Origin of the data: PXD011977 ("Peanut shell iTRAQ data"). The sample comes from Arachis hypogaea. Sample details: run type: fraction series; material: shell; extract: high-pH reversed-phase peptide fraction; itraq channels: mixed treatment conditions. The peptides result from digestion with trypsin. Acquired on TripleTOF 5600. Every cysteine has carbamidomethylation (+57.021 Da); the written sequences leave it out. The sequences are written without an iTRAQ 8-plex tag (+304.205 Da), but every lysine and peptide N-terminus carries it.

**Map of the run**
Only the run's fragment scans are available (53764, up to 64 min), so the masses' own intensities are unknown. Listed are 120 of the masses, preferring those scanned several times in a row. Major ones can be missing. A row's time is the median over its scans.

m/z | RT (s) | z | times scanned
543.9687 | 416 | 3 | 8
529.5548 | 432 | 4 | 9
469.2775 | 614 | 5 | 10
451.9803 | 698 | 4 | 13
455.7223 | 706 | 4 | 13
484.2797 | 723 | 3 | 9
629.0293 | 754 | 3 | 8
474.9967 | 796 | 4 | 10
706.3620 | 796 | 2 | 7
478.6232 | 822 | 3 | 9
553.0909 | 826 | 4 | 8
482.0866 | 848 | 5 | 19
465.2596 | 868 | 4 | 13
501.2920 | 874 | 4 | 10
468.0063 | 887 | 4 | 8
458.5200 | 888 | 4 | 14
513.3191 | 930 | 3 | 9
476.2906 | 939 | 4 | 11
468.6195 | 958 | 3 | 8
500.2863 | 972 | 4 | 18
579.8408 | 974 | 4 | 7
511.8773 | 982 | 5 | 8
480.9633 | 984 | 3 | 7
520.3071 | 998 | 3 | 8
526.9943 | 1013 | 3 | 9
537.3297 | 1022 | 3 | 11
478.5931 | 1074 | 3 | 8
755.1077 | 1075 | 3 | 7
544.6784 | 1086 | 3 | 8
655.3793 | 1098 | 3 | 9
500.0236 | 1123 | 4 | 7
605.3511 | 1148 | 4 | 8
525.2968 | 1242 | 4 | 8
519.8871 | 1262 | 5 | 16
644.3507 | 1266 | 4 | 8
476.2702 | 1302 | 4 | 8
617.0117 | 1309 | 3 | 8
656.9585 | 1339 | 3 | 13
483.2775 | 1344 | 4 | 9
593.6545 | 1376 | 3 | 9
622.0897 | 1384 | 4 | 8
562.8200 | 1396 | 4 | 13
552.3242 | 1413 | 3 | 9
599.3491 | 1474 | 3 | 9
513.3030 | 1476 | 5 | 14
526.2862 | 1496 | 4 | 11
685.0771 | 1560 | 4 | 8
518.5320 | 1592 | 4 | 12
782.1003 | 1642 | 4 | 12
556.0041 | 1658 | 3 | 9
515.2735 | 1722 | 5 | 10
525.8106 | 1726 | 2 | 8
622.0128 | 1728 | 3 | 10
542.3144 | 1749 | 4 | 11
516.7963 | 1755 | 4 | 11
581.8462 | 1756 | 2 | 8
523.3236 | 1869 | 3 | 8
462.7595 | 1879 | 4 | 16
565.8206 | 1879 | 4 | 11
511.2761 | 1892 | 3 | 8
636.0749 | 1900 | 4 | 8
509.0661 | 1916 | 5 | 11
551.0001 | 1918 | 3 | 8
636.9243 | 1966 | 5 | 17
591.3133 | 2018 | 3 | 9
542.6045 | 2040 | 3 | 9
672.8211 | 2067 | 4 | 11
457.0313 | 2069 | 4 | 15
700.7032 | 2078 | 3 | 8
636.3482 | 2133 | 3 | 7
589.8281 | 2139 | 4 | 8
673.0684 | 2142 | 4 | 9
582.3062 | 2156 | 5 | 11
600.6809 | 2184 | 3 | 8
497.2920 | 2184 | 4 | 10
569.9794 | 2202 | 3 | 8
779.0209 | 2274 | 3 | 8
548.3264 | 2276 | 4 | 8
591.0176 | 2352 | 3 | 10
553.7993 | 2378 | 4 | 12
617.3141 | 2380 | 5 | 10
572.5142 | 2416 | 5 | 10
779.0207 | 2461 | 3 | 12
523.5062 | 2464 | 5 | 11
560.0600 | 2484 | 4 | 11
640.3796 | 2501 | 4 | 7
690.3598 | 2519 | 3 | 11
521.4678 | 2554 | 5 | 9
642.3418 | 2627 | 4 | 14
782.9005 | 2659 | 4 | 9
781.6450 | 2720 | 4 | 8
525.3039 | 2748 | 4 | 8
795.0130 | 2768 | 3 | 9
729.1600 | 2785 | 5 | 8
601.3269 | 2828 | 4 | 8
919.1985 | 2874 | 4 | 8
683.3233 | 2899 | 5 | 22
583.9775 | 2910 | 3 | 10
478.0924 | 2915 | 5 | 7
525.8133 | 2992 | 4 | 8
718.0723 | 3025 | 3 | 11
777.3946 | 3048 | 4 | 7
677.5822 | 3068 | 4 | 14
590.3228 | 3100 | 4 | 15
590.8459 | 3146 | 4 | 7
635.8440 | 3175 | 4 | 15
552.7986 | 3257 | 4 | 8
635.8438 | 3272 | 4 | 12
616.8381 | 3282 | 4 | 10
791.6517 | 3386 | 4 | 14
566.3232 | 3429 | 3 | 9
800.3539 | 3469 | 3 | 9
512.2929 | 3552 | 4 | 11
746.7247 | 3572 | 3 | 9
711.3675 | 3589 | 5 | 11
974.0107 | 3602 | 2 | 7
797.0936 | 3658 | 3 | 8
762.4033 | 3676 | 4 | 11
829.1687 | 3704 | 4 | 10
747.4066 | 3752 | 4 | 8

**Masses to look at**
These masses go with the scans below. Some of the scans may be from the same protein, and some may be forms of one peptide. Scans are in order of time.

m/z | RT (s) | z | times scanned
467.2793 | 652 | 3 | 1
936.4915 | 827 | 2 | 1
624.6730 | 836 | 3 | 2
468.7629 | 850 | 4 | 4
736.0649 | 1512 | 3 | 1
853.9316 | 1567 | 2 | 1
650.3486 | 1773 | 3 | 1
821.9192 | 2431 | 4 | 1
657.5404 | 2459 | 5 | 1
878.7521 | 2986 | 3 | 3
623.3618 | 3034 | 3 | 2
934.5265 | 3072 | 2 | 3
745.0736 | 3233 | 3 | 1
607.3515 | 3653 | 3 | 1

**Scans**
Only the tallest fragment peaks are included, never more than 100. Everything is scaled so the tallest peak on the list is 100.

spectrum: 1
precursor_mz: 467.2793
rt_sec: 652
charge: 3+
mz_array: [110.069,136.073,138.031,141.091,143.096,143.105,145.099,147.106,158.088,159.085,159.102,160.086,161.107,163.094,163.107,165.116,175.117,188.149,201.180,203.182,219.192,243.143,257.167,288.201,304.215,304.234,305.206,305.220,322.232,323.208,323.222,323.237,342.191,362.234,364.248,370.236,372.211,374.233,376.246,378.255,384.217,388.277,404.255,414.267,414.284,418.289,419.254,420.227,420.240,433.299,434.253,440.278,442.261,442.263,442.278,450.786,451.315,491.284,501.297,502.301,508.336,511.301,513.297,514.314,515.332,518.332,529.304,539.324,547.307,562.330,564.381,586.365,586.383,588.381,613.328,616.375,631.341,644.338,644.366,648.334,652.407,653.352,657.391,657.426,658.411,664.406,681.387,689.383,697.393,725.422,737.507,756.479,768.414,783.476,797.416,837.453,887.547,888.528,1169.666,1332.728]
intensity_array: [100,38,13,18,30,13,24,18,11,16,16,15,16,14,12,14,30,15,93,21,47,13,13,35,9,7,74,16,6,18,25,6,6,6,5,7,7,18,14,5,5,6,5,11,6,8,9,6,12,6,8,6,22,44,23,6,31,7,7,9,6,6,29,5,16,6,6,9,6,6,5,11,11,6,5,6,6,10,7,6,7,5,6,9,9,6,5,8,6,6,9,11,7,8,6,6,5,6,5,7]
Top candidate: HAMVAAGALVR
Reliability: 0.99
Assigned peaks: 110.069 (imm H), 175.117 (y1), 372.211 (b4 2+), 414.284 (a1), 434.253 (b6-H2O 2+), 442.278 (b1), 515.332 (y5), 586.365 (y6), 644.338 (b3), 657.391 (y7), 756.479 (y8)

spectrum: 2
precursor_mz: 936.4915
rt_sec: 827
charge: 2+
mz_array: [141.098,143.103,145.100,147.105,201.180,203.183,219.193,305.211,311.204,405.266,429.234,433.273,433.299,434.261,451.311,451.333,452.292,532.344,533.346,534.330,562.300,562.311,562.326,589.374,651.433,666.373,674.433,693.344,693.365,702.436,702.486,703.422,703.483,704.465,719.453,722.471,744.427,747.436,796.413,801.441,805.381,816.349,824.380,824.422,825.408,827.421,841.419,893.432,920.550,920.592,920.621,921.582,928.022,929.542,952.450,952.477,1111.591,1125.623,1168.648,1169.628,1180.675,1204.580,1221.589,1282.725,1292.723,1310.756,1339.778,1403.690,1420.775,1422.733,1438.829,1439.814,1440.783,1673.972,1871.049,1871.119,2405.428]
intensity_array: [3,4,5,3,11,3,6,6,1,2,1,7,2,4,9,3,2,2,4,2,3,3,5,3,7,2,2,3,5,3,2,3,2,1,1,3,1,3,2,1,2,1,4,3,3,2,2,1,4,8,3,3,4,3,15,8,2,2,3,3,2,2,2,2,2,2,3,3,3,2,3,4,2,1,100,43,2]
Top candidate: QEMMQPTASIK
Reliability: 0.99
Assigned peaks: 305.211 (intact tag), 433.273 (b1), 451.311 (y1), 562.311 (b2), 651.433 (y3), 693.365 (b3), 704.465 (y4-H2O), 722.471 (y4), 824.380 (b4), 952.450 (b5), 1204.580 (b8-NH3), 1221.589 (b8), 1403.690 (b10-H2O), 1422.733 (y10-NH3)

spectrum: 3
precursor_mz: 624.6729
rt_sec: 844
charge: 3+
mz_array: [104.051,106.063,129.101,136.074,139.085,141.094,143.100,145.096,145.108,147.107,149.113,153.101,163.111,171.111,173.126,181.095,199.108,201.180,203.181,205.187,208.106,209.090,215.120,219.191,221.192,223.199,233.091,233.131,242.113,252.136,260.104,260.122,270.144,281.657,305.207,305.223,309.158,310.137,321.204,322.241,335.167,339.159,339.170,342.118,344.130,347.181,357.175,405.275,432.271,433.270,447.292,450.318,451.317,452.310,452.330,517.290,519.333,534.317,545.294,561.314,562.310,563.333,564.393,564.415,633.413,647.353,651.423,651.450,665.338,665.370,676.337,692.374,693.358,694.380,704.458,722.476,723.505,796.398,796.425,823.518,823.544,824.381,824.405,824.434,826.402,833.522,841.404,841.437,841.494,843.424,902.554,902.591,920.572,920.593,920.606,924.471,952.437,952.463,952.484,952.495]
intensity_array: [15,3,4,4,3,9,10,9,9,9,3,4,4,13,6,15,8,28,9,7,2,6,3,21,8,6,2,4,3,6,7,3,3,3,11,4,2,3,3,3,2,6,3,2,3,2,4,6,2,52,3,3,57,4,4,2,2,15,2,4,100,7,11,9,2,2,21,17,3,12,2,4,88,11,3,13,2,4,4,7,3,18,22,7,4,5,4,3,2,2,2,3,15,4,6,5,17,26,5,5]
The same neutral mass as scan 2, in a different charge state and at about the same time. Shared peaks include scan 2's b1, b2, b3, b5, y1, y3 and y4.
Top candidate: QEMMQPTASIK
Reliability: 0.99
Assigned peaks: 104.051 (imm M), 171.111 (int. PT-CO), 199.108 (int. PT), 242.113 (int. TAS-H2O), 252.136 (int. PTA-H2O), 260.104 (int. MQ), 260.122 (int. TAS), 270.144 (int. PTA), 357.175 (int. PTAS), 405.275 (a1), 433.270 (b1), 451.317 (y1), 534.317 (a2), 545.294 (b2-NH3), 562.310 (b2), 564.393 (y2), 633.413 (y3-H2O), 647.353 (y9-NH3 2+), 651.423 (y3), 665.370 (a3), 676.337 (b3-NH3), 693.358 (b3), 704.458 (y4-H2O), 722.476 (y4), 796.398 (a4), 823.518 (y5), 824.405 (b4), 902.554 (y6-H2O), 920.572 (y6), 952.463 (b5)

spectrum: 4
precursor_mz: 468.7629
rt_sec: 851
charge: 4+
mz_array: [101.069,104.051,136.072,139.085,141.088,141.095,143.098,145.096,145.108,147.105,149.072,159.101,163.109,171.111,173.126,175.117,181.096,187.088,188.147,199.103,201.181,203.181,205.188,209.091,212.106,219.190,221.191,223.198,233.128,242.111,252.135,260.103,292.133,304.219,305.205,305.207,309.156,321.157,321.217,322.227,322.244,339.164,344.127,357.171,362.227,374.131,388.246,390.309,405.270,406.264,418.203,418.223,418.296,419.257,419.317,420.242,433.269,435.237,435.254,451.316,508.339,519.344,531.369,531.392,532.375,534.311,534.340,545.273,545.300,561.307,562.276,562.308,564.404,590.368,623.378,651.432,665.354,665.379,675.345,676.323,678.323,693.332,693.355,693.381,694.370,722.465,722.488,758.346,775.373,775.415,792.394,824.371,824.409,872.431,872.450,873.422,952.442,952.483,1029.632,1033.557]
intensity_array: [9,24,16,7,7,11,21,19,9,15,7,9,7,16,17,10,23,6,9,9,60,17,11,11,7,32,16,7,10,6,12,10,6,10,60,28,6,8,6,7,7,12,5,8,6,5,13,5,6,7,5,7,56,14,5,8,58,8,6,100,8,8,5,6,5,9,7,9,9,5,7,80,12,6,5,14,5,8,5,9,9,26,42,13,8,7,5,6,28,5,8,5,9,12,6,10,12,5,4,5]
Same neutral mass as scan 3, at another charge and at about the same time. Shared peaks include scan 3's b2, b3, b4, b5, y1, y2, y3 and y4.
Top candidate: QEMMQPTASIK
Reliability: 0.99
Assigned peaks: 101.069 (imm Q), 104.051 (imm M), 405.270 (a1), 433.269 (b1), 451.316 (y1), 534.311 (a2), 562.308 (b2), 564.404 (y2), 651.432 (y3), 665.354 (a3), 675.345 (b3-H2O), 676.323 (b3-NH3), 693.355 (b3), 722.465 (y4), 824.409 (b4), 952.442 (b5)

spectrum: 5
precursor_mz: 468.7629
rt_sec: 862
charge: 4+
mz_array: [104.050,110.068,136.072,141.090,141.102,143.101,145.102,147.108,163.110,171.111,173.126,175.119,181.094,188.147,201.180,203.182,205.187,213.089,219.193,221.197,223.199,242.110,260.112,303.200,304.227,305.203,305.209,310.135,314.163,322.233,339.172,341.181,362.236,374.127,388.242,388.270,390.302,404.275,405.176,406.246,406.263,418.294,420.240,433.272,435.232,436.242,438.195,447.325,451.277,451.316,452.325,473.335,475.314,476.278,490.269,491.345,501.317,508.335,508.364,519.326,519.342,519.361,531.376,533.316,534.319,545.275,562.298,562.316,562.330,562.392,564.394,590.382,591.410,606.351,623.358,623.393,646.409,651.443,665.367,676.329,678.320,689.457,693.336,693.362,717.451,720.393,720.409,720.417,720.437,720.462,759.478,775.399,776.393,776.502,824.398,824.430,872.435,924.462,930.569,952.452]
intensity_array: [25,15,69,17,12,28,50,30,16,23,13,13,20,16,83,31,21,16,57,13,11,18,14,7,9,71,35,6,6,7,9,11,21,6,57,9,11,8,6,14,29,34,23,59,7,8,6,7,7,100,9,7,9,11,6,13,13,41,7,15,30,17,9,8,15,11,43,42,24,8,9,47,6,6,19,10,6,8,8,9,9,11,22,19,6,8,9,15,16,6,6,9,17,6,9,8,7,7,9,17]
Same precursor as scan 4 and at about the same time. Shared peaks include scan 4's b1, b2, b3, b4, b5, y1, y2 and y3.
Top candidate: QEMMQPTASIK
Reliability: 0.99
Assigned peaks: 104.050 (imm M), 433.272 (b1), 451.316 (y1), 534.319 (a2), 562.316 (b2), 564.394 (y2), 651.443 (y3), 665.367 (a3), 676.329 (b3-NH3), 693.362 (b3), 720.393 (y10 2+), 824.398 (b4), 924.462 (a5), 952.452 (b5)

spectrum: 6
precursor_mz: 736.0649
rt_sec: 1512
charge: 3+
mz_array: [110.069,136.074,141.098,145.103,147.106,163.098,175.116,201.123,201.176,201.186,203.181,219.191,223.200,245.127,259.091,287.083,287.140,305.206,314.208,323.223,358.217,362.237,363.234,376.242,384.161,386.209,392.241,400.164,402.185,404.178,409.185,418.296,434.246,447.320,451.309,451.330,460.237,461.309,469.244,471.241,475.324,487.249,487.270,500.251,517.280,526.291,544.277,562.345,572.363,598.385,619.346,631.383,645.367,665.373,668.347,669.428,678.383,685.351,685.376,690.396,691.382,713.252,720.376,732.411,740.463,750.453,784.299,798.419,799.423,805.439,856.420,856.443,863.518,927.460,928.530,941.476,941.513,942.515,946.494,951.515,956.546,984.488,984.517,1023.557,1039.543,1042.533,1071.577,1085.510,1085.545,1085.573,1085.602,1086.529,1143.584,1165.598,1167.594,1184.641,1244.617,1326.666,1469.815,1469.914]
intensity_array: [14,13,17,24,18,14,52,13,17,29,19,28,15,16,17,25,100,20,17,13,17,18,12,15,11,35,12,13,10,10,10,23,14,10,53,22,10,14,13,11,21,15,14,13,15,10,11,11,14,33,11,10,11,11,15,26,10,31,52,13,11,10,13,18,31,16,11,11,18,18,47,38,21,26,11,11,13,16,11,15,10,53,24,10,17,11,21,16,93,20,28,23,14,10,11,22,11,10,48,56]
Top candidate: GVTSTIVTTTHNAPFISR
Reliability: 0.90
Assigned peaks: 110.069 (imm H), 175.116 (y1), 245.127 (y2-NH3), 362.237 (b1), 461.309 (b2), 471.241 (y8 2+), 562.345 (b3), 619.346 (y5), 631.383 (b4-H2O), 690.396 (y6), 720.376 (y13-NH3 2+), 732.411 (b5-H2O), 863.518 (b6), 941.513 (y8), 1042.533 (y9), 1143.584 (y10), 1244.617 (y11), 1326.666 (y12-NH3)

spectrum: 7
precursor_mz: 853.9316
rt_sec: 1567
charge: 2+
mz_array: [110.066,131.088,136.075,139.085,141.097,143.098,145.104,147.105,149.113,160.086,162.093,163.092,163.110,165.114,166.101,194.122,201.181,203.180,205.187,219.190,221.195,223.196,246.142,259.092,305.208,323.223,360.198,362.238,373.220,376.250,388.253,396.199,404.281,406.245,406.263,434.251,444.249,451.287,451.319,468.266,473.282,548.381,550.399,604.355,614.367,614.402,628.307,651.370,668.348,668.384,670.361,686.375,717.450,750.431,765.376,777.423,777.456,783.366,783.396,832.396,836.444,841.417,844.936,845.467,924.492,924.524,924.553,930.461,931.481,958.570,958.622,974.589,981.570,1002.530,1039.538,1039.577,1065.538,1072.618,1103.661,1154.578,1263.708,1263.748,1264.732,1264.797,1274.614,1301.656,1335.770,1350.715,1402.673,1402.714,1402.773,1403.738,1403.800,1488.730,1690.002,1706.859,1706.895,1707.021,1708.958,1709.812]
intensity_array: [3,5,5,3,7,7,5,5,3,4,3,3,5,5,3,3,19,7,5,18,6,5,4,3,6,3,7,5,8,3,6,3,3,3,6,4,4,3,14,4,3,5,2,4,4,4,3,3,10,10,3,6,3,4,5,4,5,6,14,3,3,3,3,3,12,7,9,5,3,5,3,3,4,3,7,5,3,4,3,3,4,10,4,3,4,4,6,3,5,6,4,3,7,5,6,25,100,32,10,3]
Top candidate: TFDN[+0.9840]FYYK
Reliability: 0.80
Assigned peaks: 136.075 (imm Y), 406.263 (b1), 451.319 (y1), 668.348 (b3), 765.376 (b4-H2O), 777.456 (y3), 783.396 (b4), 844.936 (precursor-H2O 2+), 924.524 (y4), 930.461 (b5), 1039.538 (y5), 1154.578 (y6), 1301.656 (y7), 1706.895 (precursor)

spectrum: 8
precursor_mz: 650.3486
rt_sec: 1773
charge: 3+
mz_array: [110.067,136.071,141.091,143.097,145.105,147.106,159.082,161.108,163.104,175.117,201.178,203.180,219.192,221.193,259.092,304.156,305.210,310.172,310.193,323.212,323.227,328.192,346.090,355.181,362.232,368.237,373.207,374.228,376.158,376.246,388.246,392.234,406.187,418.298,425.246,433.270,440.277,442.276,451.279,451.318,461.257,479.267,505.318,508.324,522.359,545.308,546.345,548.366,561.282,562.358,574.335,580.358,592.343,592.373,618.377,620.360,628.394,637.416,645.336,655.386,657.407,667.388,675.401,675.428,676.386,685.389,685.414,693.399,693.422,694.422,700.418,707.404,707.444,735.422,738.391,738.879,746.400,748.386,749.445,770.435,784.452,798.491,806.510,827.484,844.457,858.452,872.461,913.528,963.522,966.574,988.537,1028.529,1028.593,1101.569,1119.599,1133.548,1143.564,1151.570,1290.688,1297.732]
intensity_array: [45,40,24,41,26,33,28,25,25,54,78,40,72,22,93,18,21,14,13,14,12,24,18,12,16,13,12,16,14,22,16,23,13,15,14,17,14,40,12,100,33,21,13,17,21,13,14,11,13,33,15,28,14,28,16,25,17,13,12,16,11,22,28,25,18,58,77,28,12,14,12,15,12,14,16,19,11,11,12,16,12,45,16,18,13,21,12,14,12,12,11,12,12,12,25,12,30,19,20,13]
Top candidate: SSLTLDN[+0.9840]DIGSVGPIR
Reliability: 0.98
Assigned peaks: 175.117 (y1), 305.210 (intact tag), 425.246 (y4-NH3), 442.276 (y4), 451.279 (a2), 461.257 (b2-H2O), 479.267 (b2), 667.388 (y7-H2O), 675.401 (b4-H2O), 685.389 (y7), 693.399 (b4), 798.491 (y8), 913.528 (y9), 1028.529 (y10), 1133.548 (b8-H2O), 1143.564 (y11), 1151.570 (b8)

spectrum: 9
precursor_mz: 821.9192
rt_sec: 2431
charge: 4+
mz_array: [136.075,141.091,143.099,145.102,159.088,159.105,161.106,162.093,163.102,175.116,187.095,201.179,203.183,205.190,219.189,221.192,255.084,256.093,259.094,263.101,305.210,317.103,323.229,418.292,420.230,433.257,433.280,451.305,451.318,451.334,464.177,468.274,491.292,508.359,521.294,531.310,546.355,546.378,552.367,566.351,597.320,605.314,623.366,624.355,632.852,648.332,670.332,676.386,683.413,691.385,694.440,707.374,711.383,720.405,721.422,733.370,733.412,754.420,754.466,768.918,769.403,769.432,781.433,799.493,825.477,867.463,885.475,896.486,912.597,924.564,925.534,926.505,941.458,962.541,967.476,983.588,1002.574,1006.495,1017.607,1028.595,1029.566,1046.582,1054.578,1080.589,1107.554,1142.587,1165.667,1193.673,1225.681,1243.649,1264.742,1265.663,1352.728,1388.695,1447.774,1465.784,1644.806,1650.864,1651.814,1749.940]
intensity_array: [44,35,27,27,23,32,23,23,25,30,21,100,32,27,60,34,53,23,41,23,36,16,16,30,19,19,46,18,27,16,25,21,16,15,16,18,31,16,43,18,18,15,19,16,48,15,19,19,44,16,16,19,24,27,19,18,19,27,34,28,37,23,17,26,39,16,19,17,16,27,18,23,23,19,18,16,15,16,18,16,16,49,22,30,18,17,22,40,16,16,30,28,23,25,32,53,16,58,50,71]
Top candidate: SRPTVNSFASNANVFN[+0.9840]SN[+0.9840]FVAAMTK
Reliability: 0.45
Close rivals: SRPTVNSFASNANVFN[+0.9840]SNFVAAMTK with an M+1 precursor (confidence 0.20); SRPTVNSFASNANVFNSN[+0.9840]FVAAMTK with an M+1 precursor (confidence 0.20)
Either deamidation, or the instrument picked a heavier isotope.
Assigned peaks (first sequence): 451.318 (y1), 531.310 (b2-NH3), 552.367 (y2), 632.852 (b9 2+), 683.413 (y3), 768.918 (b12 2+), 825.477 (y5), 924.564 (y6), 967.476 (y15 2+), 1006.495 (b16 2+), 1028.595 (b7-H2O), 1029.566 (b7-NH3), 1046.582 (b7), 1054.578 (y7-NH3), 1107.554 (b18 2+), 1165.667 (a8), 1193.673 (b8), 1388.695 (y10), 1447.774 (b11-H2O), 1465.784 (b11), 1650.864 (b13), 1749.940 (b14)

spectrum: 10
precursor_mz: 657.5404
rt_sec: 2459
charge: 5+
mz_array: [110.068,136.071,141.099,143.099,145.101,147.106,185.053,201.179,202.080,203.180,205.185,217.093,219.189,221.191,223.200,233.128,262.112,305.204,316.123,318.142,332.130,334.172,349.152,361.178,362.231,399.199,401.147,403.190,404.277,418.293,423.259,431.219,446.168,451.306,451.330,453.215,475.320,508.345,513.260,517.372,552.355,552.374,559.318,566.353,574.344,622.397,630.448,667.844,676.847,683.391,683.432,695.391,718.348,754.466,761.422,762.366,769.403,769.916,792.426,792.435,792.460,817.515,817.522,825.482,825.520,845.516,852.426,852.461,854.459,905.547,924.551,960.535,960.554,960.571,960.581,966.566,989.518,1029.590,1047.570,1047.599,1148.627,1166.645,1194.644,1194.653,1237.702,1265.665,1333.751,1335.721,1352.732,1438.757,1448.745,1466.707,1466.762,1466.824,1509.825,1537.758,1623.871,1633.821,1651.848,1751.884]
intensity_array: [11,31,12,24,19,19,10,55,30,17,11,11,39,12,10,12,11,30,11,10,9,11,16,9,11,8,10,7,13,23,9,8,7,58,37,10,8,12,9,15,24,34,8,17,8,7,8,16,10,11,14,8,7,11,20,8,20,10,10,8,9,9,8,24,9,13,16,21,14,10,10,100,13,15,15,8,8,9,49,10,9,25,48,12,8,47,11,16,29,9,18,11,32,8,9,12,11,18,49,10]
Top candidate: SRPTVN[+0.9840]SFASNANVFNSNFVAAMTK
Reliability: 0.98
Assigned peaks: 349.152 (int. FNS), 399.199 (int. NANV), 423.259 (b5 2+), 552.374 (y2), 667.844 (b10-H2O 2+), 676.847 (b10 2+), 769.403 (b12 2+), 817.522 (a5), 825.482 (y5), 845.516 (b5), 924.551 (y6), 960.535 (b6), 1047.570 (b7), 1166.645 (a8), 1194.644 (b8), 1265.665 (b9), 1352.732 (b10), 1438.757 (a11), 1448.745 (b11-H2O), 1466.762 (b11), 1633.821 (b13-H2O), 1651.848 (b13)

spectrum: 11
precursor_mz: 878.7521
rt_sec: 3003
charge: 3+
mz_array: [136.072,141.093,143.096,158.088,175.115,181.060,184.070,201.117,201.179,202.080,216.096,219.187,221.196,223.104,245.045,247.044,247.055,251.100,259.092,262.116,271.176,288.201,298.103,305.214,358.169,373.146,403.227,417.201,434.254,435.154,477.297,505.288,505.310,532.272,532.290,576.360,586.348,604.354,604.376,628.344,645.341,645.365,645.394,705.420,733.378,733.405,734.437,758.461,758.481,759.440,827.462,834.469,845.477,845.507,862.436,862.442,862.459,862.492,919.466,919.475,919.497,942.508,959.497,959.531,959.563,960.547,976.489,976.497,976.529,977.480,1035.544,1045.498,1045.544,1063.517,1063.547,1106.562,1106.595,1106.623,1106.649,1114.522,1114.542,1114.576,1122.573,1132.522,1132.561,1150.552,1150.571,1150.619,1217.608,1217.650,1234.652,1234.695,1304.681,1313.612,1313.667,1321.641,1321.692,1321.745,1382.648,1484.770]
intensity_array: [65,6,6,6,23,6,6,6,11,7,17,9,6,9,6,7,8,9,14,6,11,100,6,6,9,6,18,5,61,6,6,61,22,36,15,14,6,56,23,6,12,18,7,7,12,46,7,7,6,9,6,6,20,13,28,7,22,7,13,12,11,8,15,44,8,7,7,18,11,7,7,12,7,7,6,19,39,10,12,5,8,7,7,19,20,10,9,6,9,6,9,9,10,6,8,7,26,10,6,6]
Top candidate: EAVEEGGSSYSQFNSLIEDLR
Reliability: 0.99
Assigned peaks: 184.070 (int. NS-H2O), 202.080 (int. NS), 216.096 (int. SQ), 251.100 (int. SY), 259.092 (int. EE), 262.116 (int. FN), 271.176 (y2-NH3), 288.201 (y2), 305.214 (intact tag), 403.227 (y3), 434.254 (b1), 477.297 (a2), 505.288 (b2), 532.272 (y4), 576.360 (a3), 586.348 (b3-H2O), 604.354 (b3), 645.365 (y5), 733.405 (b4), 827.462 (y7-H2O), 845.477 (y7), 862.442 (b5), 919.466 (b6), 942.508 (y8-NH3), 959.531 (y8), 976.489 (b7), 1045.498 (b8-H2O), 1063.517 (b8), 1106.595 (y9), 1132.561 (b9-H2O), 1150.552 (b9), 1217.608 (y10-NH3), 1234.652 (y10), 1313.612 (b10), 1321.692 (y11), 1382.648 (b11-H2O)

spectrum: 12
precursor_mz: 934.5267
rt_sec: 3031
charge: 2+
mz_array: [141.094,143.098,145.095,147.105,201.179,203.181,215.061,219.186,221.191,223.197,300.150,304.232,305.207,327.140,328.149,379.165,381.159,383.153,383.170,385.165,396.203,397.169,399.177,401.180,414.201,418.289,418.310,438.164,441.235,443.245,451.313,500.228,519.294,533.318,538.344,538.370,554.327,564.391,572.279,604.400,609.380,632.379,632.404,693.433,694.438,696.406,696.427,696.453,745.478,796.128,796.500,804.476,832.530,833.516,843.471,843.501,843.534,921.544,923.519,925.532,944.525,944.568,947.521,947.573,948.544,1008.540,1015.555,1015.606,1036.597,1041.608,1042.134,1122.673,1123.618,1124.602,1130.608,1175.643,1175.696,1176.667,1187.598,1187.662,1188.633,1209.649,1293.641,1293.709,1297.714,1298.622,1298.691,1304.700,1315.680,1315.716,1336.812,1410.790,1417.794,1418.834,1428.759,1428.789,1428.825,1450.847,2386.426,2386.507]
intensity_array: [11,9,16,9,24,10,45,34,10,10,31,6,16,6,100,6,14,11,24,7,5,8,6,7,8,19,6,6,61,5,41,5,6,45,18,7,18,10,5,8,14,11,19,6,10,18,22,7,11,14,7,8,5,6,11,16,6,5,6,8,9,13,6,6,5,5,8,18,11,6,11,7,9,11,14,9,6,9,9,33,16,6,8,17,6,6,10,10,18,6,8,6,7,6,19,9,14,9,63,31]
Top candidate: LDVLSDLDEIK
Reliability: 0.99
Assigned peaks: 418.289 (b1), 451.313 (y1), 533.318 (b2), 564.391 (y2), 604.400 (a3), 632.404 (b3), 693.433 (y3), 745.478 (b4), 921.544 (y5), 925.532 (precursor-H2O 2+), 947.521 (b6), 1036.597 (y6), 1123.618 (y7), 1175.643 (b8), 1304.700 (b9), 1417.794 (b10)

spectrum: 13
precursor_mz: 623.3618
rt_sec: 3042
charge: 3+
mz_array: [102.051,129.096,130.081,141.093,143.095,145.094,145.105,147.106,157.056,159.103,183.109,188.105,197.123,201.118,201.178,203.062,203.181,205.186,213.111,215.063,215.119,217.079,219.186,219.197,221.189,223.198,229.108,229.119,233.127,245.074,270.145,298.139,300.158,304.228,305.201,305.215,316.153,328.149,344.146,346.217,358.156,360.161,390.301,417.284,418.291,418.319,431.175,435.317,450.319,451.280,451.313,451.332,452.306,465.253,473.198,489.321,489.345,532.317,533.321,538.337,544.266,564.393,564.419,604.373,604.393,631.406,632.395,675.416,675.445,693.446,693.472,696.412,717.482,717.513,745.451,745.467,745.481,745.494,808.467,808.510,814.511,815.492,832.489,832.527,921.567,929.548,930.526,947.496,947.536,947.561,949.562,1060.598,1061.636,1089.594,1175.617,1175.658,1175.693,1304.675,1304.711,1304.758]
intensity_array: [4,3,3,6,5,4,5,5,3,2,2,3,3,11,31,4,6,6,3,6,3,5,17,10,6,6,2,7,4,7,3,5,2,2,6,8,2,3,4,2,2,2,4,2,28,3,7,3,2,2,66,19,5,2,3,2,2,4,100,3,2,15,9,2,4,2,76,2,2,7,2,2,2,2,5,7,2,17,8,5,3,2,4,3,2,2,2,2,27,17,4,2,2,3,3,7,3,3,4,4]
The same neutral mass as scan 12, at another charge and at about the same time. Shared peaks include that scan's b3, b4, b6, b8, b9, y1, y2 and y3.
Top candidate: LDVLSDLDEIK
Reliability: 0.99
Assigned peaks: 217.079 (int. DE-CO), 229.119 (int. DL), 245.074 (int. DE), 344.146 (int. DLD), 390.301 (a1), 418.291 (b1), 431.175 (int. SDLD), 451.313 (y1), 533.321 (b2), 564.393 (y2), 604.393 (a3), 632.395 (b3), 675.445 (y3-H2O), 693.446 (y3), 717.482 (a4), 745.481 (b4), 808.467 (y4), 814.511 (b5-H2O), 832.489 (b5), 921.567 (y5), 947.536 (b6), 1060.598 (b7), 1175.658 (b8), 1304.675 (b9)

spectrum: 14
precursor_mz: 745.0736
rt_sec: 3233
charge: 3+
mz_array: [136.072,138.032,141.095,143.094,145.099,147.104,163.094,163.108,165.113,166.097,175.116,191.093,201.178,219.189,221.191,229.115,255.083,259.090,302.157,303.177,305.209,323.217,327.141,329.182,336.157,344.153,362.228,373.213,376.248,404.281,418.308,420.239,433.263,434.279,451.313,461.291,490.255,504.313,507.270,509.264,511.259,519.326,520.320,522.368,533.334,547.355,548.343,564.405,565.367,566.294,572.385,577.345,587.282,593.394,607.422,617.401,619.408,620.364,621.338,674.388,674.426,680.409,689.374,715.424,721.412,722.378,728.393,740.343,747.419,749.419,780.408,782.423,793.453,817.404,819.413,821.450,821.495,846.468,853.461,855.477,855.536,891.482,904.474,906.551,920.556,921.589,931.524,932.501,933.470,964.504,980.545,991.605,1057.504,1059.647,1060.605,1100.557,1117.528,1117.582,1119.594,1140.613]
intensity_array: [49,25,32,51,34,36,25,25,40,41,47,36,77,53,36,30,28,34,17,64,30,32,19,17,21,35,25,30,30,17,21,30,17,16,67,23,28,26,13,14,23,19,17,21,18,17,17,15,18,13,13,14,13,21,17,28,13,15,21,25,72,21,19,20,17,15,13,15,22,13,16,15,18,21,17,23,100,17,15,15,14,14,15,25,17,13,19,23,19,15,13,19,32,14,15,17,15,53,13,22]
Top candidate: AGALGFVASAASAFDAAK
Reliability: 0.99
Assigned peaks: 376.248 (b1), 433.263 (b2), 451.313 (y1), 504.313 (b3), 593.394 (y3), 617.401 (b4), 674.426 (b5), 780.408 (y13 2+), 821.495 (b6), 855.477 (y5), 920.556 (b7), 991.605 (b8), 1060.605 (b9-H2O)

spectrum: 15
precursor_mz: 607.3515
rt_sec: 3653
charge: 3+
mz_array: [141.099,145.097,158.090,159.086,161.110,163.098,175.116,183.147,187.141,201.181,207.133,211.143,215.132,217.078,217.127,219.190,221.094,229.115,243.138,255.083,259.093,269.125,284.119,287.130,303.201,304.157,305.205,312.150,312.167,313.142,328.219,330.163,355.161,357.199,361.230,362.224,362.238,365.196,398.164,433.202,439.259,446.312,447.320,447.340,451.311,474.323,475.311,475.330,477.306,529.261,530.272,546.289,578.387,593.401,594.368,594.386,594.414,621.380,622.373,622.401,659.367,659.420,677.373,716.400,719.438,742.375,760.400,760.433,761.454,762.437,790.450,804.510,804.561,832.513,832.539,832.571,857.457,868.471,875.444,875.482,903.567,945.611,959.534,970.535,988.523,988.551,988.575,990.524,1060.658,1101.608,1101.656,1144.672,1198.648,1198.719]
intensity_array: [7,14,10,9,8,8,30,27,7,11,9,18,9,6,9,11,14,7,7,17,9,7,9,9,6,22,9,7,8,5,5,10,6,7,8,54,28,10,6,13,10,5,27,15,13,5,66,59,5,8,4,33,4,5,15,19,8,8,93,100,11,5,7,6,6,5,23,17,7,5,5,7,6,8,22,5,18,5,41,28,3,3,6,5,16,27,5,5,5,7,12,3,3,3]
Top candidate: GLFPLIDTLLEER
Reliability: 0.99
Assigned peaks: 158.090 (y1-NH3), 175.116 (y1), 287.130 (y2-NH3), 304.157 (y2), 328.219 (int. TLL), 330.163 (int. IDT), 362.238 (b1), 433.202 (y3), 447.320 (a2), 475.311 (b2), 529.261 (y4-NH3), 546.289 (y4), 594.386 (a3), 622.373 (b3), 659.367 (y5), 719.438 (b4), 760.433 (y6), 832.513 (b5), 875.444 (y7), 945.611 (b6), 970.535 (y8-H2O), 988.523 (y8), 1101.608 (y9), 1198.648 (y10)

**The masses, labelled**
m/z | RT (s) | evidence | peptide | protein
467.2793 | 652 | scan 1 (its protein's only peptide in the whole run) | HAMVAAGALVR | Uncharacterized protein (A0A444WRN4) (rests on one peptide)
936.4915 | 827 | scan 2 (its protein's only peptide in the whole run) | QEMMQPTASIK | Cysteine synthase (A0A444ZMJ6) (rests on one peptide)
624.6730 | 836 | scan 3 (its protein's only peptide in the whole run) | QEMMQPTASIK | Cysteine synthase (A0A444ZMJ6) (rests on one peptide)
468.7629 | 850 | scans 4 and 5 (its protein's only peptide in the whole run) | QEMMQPTASIK | Cysteine synthase (A0A444ZMJ6) (rests on one peptide)
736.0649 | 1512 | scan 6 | GVTSTIVTTTHNAPFISR | Glycosyltransferase (A0A445ACV5)
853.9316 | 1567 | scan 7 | TFDN[+0.9840]FYYK (uncertain) | Peroxidase (A0A445ETI3), if the peptide is right
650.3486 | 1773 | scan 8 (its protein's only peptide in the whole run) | SSLTLDN[+0.9840]DIGSVGPIR | Nuclear pore complex protein (A0A445BGY9) (rests on one peptide)
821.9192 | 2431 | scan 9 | SRPTVNSFASNANVFN[+0.9840]SN[+0.9840]FVAAMTK (uncertain) | Peroxidase (A0A445ETI3)
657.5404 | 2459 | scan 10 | SRPTVN[+0.9840]SFASNANVFNSNFVAAMTK | Peroxidase (A0A445ETI3)
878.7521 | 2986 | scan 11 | EAVEEGGSSYSQFNSLIEDLR | Glycosyltransferase (A0A445ACV5)
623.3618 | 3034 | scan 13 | LDVLSDLDEIK | PURA
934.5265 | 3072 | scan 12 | LDVLSDLDEIK | PURA
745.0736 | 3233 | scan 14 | AGALGFVASAASAFDAAK | Uncharacterized protein (A0A444Z977)
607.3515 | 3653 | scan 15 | GLFPLIDTLLEER | Uncharacterized protein (A0A444Z977)

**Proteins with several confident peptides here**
- Scans 6 and 11: 2 peptides of Glycosyltransferase (Ahy_B02g057758, A0A445ACV5). These scans cover residues 35-52 and 456-476 of its 480 residues.
- Scans 14 and 15: 2 peptides of Uncharacterized protein (Ahy_B05g079200, A0A444Z977). These scans cover residues 319-331 and 3345-3362 of its 3908 residues.